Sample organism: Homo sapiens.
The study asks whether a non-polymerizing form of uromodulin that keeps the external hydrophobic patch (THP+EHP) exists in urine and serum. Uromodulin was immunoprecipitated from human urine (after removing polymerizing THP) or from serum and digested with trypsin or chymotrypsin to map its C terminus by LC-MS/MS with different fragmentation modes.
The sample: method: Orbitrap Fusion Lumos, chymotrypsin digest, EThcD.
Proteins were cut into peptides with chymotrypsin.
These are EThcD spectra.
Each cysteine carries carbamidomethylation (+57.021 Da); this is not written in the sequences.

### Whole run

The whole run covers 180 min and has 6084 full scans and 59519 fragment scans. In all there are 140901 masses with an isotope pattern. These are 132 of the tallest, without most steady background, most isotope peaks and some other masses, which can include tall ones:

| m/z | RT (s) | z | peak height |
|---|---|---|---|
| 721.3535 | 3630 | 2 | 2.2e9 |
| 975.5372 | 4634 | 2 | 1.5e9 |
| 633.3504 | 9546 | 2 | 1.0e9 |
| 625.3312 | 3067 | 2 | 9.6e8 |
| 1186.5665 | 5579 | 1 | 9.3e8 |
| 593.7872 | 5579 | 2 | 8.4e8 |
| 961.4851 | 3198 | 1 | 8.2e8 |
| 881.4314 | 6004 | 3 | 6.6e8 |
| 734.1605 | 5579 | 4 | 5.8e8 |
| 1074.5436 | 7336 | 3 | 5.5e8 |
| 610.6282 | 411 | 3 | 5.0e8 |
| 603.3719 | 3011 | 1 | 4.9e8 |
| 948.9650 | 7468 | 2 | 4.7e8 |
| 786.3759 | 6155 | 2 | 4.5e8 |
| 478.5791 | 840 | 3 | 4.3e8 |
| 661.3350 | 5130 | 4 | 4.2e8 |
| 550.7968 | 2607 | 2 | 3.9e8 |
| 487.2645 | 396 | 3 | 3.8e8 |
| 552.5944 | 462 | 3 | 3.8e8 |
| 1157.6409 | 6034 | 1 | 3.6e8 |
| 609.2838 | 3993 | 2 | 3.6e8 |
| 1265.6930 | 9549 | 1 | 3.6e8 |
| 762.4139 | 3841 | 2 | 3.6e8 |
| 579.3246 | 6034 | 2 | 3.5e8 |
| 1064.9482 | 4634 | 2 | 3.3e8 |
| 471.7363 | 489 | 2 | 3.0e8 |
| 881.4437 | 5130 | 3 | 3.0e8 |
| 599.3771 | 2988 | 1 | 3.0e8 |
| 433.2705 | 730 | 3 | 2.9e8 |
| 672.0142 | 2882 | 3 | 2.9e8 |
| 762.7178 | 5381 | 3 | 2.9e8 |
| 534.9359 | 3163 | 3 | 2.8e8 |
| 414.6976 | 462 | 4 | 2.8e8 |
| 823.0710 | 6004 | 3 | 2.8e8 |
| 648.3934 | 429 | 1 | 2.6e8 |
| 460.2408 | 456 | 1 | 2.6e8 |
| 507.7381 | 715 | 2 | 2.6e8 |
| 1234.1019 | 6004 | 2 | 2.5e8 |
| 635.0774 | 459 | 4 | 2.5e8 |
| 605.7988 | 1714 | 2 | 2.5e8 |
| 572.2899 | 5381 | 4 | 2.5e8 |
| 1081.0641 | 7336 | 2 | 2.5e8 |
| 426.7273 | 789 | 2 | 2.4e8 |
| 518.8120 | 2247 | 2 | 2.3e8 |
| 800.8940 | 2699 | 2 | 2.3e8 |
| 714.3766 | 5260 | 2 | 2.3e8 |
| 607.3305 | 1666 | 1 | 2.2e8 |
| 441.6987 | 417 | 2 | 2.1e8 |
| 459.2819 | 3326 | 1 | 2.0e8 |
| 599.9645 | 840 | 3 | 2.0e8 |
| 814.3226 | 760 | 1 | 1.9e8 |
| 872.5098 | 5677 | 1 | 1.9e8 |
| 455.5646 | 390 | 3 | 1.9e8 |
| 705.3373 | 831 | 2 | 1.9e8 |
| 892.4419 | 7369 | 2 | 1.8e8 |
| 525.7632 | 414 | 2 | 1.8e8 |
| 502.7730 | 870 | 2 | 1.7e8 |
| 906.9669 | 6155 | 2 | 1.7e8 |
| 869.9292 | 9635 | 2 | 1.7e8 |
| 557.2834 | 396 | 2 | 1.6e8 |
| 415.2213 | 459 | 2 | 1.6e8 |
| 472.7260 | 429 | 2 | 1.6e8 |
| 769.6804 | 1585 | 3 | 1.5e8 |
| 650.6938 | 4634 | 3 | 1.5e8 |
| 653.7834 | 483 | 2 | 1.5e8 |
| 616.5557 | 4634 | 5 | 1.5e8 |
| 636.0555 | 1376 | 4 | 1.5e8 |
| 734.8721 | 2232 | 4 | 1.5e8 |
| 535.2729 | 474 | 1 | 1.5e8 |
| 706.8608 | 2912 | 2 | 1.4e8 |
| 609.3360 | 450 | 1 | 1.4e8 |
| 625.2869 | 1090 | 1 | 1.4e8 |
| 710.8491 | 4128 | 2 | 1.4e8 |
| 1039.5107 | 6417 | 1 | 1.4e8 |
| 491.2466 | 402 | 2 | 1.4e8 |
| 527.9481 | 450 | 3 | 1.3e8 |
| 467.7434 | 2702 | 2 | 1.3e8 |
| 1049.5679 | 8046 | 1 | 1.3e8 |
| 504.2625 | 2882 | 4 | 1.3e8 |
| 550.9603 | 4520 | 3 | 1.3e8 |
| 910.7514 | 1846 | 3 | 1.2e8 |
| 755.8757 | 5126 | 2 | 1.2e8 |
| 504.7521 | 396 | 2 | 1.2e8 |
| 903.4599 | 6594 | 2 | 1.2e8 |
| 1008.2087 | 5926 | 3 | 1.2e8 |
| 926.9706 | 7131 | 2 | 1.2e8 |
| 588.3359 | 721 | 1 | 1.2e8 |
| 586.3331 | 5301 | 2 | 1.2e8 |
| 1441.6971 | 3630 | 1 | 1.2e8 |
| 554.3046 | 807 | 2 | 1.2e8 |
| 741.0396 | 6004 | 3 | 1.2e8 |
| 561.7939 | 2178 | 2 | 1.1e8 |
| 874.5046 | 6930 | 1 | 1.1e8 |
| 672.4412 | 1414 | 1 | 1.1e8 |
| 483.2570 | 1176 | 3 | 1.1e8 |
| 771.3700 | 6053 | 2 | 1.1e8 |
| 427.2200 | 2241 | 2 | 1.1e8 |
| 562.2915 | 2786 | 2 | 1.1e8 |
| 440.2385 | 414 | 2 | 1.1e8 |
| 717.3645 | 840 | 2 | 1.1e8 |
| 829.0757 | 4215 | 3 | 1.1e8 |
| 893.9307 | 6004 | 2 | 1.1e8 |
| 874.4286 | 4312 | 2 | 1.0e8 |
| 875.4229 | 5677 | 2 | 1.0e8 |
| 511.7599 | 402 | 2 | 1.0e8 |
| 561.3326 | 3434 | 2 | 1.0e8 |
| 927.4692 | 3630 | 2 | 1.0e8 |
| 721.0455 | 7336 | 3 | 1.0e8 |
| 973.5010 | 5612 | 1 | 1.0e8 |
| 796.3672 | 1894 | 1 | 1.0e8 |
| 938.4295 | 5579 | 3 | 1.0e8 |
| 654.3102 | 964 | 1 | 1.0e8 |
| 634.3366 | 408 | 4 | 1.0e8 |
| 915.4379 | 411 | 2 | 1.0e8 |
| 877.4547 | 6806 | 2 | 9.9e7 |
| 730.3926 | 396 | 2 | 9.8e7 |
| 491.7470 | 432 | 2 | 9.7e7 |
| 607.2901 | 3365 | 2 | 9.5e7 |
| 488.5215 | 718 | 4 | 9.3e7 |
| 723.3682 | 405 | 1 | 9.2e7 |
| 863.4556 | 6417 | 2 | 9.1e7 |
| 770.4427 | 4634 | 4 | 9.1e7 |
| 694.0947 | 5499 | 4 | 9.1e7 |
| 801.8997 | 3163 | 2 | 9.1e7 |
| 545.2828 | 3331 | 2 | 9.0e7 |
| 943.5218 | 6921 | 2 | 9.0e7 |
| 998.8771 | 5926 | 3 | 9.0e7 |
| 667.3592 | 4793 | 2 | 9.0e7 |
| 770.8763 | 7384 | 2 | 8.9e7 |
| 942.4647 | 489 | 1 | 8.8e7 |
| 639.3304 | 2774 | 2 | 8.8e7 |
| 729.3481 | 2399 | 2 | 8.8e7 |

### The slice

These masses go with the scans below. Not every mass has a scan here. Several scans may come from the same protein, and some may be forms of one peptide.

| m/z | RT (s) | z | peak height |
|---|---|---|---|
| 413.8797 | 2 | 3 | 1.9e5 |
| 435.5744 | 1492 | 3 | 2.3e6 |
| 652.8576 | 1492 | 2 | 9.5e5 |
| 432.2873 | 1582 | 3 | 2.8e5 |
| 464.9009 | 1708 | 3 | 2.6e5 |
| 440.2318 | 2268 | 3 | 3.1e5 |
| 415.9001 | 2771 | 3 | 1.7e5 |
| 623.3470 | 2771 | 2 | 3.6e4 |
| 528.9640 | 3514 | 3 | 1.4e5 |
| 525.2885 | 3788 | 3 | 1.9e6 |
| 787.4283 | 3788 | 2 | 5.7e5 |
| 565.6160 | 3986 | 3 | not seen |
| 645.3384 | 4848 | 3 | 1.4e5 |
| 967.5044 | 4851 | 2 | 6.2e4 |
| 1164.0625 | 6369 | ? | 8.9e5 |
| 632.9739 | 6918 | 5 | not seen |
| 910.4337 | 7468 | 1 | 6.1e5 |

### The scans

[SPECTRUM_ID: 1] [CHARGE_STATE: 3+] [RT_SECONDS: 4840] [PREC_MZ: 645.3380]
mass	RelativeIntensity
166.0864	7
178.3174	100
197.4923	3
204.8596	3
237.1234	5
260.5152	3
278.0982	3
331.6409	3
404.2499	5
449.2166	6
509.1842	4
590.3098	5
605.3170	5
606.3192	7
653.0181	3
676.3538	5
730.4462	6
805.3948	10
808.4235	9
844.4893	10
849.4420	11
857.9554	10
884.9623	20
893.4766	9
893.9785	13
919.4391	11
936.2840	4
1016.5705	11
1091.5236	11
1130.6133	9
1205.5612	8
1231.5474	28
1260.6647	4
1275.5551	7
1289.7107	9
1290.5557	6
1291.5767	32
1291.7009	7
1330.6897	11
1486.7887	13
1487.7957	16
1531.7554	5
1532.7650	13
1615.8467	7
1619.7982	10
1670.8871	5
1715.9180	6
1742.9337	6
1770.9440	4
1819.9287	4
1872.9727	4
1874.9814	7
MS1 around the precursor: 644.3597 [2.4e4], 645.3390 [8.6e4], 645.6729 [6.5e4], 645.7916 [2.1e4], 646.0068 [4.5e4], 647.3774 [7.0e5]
Peaks accounted for: 884.9623 is b17^2; 1487.7957 is c14 isotope; 1532.7650 is z14+H; 893.9785 is c17^2 isotope; 1486.7887 is c14; 1091.5236 is z10; 849.4420 is b16^2; 1016.5705 is c10; 1330.6897 is c13; 919.4391 is z8; 857.9554 is c16^2; 805.3948 is z7; 844.4893 is c8; 1619.7982 is z15+H; 893.4766 is c17^2; 1130.6133 is c11; 808.4235 is c15^2; 1205.5612 is z11; 1615.8467 is c15; 166.0864 is y1; 449.2166 is z4; 730.4462 is c7; 404.2499 is c4; 1531.7554 is z14; 237.1234 is y2; 605.3170 is z5; 676.3538 is z6; 1819.9287 is z17+H
What it could be:
  VVTSQVVNTANEAREVAF (confident, 99%)
Protein: Inter-alpha-trypsin inhibitor heavy chain H1 (ITIH1, P19827)

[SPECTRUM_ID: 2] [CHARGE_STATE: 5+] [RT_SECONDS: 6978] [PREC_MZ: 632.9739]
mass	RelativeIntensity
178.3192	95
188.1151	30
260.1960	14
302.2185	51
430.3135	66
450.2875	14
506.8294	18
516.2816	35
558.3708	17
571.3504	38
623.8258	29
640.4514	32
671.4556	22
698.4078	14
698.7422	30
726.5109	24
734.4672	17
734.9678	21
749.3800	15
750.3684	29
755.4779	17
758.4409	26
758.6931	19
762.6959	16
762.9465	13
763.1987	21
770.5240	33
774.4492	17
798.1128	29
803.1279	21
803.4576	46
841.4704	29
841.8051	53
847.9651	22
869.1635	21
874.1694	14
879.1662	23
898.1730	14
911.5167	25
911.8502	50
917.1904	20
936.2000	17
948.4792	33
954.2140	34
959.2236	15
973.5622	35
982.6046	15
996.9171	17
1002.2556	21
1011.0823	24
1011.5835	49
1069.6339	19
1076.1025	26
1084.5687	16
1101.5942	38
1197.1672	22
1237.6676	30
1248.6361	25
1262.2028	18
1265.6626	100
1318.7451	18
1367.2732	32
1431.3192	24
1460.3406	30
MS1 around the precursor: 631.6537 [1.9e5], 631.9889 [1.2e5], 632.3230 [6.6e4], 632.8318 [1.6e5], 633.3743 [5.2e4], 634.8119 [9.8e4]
Peaks accounted for: no ion series assigned
What it could be: no peptide assigned

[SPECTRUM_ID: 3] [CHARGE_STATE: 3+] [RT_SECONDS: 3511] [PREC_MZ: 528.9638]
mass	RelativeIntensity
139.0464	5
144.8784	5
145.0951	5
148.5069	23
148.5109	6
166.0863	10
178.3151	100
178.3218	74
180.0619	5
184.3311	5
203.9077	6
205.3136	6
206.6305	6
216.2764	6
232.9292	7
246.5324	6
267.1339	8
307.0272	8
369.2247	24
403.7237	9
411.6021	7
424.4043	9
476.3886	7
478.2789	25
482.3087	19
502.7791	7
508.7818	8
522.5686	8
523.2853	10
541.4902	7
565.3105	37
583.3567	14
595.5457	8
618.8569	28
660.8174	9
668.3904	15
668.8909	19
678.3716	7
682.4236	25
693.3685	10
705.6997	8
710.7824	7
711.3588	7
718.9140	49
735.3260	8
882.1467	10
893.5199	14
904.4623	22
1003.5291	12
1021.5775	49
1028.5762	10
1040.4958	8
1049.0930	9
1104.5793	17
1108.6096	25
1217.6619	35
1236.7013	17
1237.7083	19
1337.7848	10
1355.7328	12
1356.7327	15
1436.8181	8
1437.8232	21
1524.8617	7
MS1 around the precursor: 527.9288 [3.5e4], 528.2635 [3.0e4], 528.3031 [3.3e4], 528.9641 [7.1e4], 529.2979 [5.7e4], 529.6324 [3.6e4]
Peaks accounted for: 718.9140 is c13^2; 1021.5775 is c9; 565.3105 is z5; 1217.6619 is z11; 618.8569 is c11^2; 1108.6096 is c10; 478.2789 is z4; 682.4236 is c6; 369.2247 is c3; 904.4623 is z8; 482.3087 is c4; 1237.7083 is c11 isotope; 668.8909 is c12^2 isotope; 1236.7013 is c11; 1104.5793 is z10; 1356.7327 is z12+H isotope; 668.3904 is c12^2; 583.3567 is c5; 893.5199 is c8; 1355.7328 is z12+H; 1003.5291 is z9; 693.3685 is z6; 523.2853 is prec-NH3^3; 166.0863 is y1; 403.7237 is y7^2; 1436.8181 is c13; 267.1339 is y2; 502.7791 is b9^2
What it could be:
  TIHLTVNPQSKVTF (confident, 99%)
Protein: Inter-alpha-trypsin inhibitor heavy chain H1 (ITIH1, P19827)

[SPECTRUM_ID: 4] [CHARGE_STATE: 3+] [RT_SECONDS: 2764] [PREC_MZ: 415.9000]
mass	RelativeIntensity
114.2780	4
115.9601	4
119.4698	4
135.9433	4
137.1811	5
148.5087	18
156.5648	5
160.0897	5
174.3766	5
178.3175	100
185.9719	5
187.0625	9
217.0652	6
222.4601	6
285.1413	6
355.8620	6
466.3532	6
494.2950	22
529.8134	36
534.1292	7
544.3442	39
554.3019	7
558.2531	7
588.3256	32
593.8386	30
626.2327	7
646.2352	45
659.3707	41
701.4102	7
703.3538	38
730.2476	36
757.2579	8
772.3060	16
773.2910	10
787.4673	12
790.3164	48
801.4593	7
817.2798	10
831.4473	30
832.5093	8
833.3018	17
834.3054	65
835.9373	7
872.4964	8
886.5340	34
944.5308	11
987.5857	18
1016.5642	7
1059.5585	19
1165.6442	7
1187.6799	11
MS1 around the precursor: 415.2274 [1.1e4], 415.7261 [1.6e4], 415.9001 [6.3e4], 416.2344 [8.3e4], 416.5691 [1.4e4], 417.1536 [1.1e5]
Peaks accounted for: 659.3707 is c6; 544.3442 is c5; 703.3538 is z6; 529.8134 is c10^2; 886.5340 is c8; 588.3256 is z5; 831.4473 is z7; 494.2950 is c9^2; 1059.5585 is z9; 987.5857 is c9; 787.4673 is c7; 944.5308 is z8
What it could be:
  IGDIKDKVTAW (confident, 99%)
Protein: Inter-alpha-trypsin inhibitor heavy chain H1 (ITIH1, P19827)

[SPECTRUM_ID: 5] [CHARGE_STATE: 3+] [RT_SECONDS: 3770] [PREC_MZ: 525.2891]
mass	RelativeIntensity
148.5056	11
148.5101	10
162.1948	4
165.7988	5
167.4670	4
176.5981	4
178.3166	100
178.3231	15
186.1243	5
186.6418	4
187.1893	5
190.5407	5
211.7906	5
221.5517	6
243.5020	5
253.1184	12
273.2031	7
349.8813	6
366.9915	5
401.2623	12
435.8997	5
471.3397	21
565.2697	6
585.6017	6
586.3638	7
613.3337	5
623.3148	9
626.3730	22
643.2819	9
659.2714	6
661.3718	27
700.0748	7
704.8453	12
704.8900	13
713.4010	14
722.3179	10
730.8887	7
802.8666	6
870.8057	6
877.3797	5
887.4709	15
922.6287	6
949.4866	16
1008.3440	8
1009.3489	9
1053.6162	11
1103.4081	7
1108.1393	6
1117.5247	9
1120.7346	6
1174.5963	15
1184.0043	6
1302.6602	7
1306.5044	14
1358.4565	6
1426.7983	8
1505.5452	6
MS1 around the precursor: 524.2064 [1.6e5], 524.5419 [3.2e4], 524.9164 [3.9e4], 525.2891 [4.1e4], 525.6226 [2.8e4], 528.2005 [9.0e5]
Peaks accounted for: 626.3730 is c6; 949.4866 is z8; 1174.5963 is z11; 401.2623 is c3; 1053.6162 is c10; 273.2031 is c2; 1302.6602 is z12
What it could be:
  VRQAPGKGLEWIGY (probable, 90%)

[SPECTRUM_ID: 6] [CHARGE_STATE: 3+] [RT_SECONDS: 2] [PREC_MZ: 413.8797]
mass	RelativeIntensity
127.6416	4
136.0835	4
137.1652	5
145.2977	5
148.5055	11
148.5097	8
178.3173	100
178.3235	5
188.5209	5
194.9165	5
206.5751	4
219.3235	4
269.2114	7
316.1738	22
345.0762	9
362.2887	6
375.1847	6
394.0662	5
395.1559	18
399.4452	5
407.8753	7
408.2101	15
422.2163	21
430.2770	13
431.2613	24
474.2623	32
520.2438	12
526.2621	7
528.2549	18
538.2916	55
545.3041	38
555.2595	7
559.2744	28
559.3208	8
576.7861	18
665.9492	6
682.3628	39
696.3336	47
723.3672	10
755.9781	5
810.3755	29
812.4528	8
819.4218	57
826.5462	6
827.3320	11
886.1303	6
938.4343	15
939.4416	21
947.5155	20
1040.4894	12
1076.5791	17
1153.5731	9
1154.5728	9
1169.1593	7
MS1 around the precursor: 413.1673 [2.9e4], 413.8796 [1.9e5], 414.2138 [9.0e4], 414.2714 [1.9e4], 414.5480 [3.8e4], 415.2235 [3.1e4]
Peaks accounted for: 819.4218 is c7; 538.2916 is c9^2; 696.3336 is z5; 682.3628 is c6; 545.3041 is c5; 474.2623 is c8^2; 810.3755 is z6; 559.2744 is z4; 431.2613 is c4; 422.2163 is z3; 939.4416 is z7+H; 947.5155 is c8; 528.2549 is y8^2; 576.7861 is z9^2; 938.4343 is z7; 1040.4894 is z8+H; 520.2438 is z8^2; 1154.5728 is z9+H isotope; 1153.5731 is z9+H; 407.8753 is prec-H2O^3
What it could be:
  ALTQNHHKQY (confident, 99%)
Protein: Inter-alpha-trypsin inhibitor heavy chain H1 (ITIH1, P19827)

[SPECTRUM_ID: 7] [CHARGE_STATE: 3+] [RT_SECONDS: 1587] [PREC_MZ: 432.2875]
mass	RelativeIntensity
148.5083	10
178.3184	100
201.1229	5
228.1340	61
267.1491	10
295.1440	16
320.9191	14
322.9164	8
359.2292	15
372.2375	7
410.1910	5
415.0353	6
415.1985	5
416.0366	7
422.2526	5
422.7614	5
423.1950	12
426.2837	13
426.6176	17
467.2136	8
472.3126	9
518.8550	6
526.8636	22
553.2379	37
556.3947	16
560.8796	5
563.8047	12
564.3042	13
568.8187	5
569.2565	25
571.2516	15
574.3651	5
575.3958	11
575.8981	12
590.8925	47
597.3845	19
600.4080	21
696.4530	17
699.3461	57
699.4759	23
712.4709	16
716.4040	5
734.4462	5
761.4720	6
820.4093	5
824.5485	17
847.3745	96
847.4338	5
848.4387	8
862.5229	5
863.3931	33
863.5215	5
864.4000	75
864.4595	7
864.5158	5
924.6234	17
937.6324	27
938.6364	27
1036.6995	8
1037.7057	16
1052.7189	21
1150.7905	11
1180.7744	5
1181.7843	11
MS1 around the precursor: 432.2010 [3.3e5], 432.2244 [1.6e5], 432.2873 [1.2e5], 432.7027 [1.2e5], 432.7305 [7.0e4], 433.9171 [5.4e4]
Peaks accounted for: 590.8925 is c10^2; 938.6364 is z8+H; 937.6324 is z8; 699.4759 is c6; 526.8636 is y9^2; 1052.7189 is y9; 600.4080 is c5; 597.3845 is z5; 696.4530 is z6; 426.6176 is prec-H2O^3 isotope; 924.6234 is c8; 824.5485 is z7; 712.4709 is y6; 1037.7057 is z9+H; 359.2292 is c3; 426.2837 is prec-H2O^3; 575.8981 is z10^2 isotope; 575.3958 is z10^2; 1150.7905 is z10+H; 472.3126 is c4; 1036.6995 is z9; 372.2375 is z3; 518.8550 is z9^2; 1180.7744 is c10
What it could be:
  EIVIKVKPKQL (confident, 99%)
Protein: Inter-alpha-trypsin inhibitor heavy chain H1 (ITIH1, P19827)

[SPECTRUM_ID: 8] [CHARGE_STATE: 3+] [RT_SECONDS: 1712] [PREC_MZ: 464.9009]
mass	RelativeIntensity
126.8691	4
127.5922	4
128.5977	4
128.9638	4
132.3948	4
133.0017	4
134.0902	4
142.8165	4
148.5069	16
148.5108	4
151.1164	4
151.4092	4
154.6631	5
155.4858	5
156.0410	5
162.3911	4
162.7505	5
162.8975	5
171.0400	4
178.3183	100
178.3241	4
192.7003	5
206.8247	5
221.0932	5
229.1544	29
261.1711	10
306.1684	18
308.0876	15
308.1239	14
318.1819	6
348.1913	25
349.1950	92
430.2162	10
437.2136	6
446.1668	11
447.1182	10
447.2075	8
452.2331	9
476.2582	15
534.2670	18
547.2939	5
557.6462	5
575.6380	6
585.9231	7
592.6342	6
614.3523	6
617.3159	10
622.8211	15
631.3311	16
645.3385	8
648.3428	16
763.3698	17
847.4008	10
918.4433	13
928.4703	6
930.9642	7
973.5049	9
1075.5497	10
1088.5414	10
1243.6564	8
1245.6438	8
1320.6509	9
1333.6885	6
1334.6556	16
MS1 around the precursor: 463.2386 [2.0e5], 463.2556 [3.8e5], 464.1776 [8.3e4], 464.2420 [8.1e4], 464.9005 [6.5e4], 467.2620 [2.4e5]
Peaks accounted for: 534.2670 is y4; 306.1684 is z2; 763.3698 is c8; 631.3311 is z5; 622.8211 is c12^2; 430.2162 is b9^2; 1088.5414 is c11; 973.5049 is c10; 437.2136 is y3
What it could be:
  DASSRATGIPDRF (probable, 90%)
Protein: Immunoglobulin kappa variable 3D-20 (IGKV3D-20, A0A0C4DH25)

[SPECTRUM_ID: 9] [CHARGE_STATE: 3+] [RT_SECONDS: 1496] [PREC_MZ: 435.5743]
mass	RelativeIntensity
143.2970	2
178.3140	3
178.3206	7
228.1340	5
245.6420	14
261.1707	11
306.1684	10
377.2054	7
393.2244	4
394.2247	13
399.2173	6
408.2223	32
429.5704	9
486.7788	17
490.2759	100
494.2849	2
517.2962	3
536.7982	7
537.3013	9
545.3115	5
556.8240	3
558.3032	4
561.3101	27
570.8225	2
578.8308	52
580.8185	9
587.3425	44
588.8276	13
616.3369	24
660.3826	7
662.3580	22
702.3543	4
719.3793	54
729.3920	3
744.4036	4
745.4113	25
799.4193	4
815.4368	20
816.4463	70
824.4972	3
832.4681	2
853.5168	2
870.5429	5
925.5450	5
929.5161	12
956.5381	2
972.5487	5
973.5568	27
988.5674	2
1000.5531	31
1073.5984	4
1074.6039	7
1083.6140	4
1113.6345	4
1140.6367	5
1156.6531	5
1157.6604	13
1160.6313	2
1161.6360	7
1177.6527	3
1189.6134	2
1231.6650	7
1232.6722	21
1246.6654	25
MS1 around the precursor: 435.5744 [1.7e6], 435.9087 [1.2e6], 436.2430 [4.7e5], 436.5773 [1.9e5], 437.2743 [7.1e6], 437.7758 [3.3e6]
Peaks accounted for: 490.2759 is y4; 816.4463 is z8; 719.3793 is c8; 578.8308 is c12^2; 587.3425 is z5; 408.2223 is b9^2; 1000.5531 is c11; 561.3101 is c6; 973.5568 is z9+H; 745.4113 is z7; 616.3369 is z12^2; 662.3580 is c7; 1232.6722 is z12+H; 815.4368 is b9; 486.7788 is z9^2; 245.6420 is y4^2; 588.8276 is y11^2; 929.5161 is c10; 306.1684 is z2; 537.3013 is z10^2; 580.8185 is z11^2; 429.5704 is prec-H2O^3; 377.2054 is z3; 1161.6360 is z11+H; 660.3826 is y6; 1231.6650 is z12; 1074.6039 is z10+H; 536.7982 is y10-NH3^2; 399.2173 is b9-H2O^2; 545.3115 is y10^2; 972.5487 is z9; 1156.6531 is c12; 393.2244 is y3; 702.3543 is b8; 744.4036 is y7-NH3; 1073.5984 is z10; 988.5674 is y9; 1160.6313 is z11; 832.4681 is y8
What it could be:
  GASTRATGIPARF (confident, 99%)
Protein: Immunoglobulin kappa variable 3-15 (IGKV3-15, P01624) (or a close relative)

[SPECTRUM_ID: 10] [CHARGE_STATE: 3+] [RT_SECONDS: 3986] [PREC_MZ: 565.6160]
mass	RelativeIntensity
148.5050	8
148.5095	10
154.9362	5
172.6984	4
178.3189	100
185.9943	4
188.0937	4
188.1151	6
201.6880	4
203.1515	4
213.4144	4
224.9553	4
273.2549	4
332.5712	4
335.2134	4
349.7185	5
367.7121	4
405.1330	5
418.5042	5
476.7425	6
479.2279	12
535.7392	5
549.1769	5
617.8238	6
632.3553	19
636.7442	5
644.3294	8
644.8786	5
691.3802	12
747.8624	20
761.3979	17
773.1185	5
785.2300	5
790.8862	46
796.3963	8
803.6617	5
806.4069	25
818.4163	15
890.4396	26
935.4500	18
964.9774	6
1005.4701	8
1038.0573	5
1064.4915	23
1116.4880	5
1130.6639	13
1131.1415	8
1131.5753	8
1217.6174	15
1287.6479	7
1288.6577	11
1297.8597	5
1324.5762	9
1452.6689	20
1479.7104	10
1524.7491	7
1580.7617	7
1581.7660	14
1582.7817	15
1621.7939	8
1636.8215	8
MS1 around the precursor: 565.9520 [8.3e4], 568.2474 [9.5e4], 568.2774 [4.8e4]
Peaks accounted for: 790.8862 is c13^2; 890.4396 is z7; 806.4069 is c7; 1064.4915 is c9; 1452.6689 is c12; 747.8624 is y12^2; 632.3553 is z5; 935.4500 is c8; 761.3979 is z6; 1217.6174 is z10; 1582.7817 is c13 2nd isotope; 1581.7660 is c13 isotope; 479.2279 is c4; 691.3802 is c6; 1479.7104 is z12+H; 1324.5762 is c11; 1005.4701 is z8; 796.3963 is z13^2; 1580.7617 is c13
What it could be:
  SITCLVDEEEMKKL (confident, 99%)
Protein: Inter-alpha-trypsin inhibitor heavy chain H1 (ITIH1, P19827)

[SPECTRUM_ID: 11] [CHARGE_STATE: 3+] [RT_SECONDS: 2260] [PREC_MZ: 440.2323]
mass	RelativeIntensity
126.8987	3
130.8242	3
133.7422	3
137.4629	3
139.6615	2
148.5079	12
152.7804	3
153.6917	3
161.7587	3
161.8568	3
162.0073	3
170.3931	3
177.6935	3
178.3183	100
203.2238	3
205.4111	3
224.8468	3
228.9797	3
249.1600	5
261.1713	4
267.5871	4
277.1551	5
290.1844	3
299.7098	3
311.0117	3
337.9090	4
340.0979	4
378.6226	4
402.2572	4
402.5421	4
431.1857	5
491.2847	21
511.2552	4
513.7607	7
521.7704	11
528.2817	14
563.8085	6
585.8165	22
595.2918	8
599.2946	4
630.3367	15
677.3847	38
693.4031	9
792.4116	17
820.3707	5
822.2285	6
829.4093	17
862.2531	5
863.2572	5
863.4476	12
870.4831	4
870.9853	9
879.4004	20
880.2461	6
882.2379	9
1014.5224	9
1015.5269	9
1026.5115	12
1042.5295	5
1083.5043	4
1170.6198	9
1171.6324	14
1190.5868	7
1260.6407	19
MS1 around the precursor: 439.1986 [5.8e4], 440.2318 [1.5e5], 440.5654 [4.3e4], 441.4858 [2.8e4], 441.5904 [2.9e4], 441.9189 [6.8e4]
Peaks accounted for: 677.3847 is z6; 585.8165 is c10^2; 491.2847 is z4; 792.4116 is z7; 829.4093 is c7; 528.2817 is c4; 1026.5115 is z9; 863.4476 is z8; 521.7704 is y9^2; 1170.6198 is c10; 1015.5269 is c9 isotope; 1014.5224 is c9; 693.4031 is y6; 595.2918 is z10^2; 513.7607 is z9^2; 1190.5868 is z10+H; 249.1600 is a2; 277.1551 is b2; 1042.5295 is y9; 511.2552 is b4
What it could be:
  IYYADSVKGRF (confident, 99%)
Protein: Immunoglobulin heavy variable 3-48 (IGHV3-48, P01763) (or a close relative)

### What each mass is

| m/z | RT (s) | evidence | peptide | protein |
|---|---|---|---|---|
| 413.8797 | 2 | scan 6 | ALTQNHHKQY | ITIH1 |
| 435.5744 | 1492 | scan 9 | GASTRATGIPARF | IGKV3-15 (or a close relative) |
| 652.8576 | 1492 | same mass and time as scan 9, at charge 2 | GASTRATGIPARF | IGKV3-15 (or a close relative) |
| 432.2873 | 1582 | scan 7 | EIVIKVKPKQL | ITIH1 |
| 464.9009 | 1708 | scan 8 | DASSRATGIPDRF | IGKV3D-20 |
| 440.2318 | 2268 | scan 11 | IYYADSVKGRF | IGHV3-48 (or a close relative) |
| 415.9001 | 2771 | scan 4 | IGDIKDKVTAW | ITIH1 |
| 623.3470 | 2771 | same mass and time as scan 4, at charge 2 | IGDIKDKVTAW | ITIH1 |
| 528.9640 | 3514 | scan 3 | TIHLTVNPQSKVTF | ITIH1 |
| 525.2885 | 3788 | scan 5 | VRQAPGKGLEWIGY | - |
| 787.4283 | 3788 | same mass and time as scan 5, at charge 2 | VRQAPGKGLEWIGY | - |
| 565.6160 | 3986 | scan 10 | SITCLVDEEEMKKL | ITIH1 |
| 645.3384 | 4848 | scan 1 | VVTSQVVNTANEAREVAF | ITIH1 |
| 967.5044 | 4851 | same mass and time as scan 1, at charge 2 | VVTSQVVNTANEAREVAF | ITIH1 |
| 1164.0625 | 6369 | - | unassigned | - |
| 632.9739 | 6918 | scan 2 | unassigned | - |
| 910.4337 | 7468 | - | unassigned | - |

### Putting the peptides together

- Scans 1, 3, 4, 6, 7 and 10: 6 peptides of Inter-alpha-trypsin inhibitor heavy chain H1 (ITIH1, P19827). These scans cover residues 70-87, 110-120, 147-160, 176-186, 494-503 and 537-550 of its 911 residues.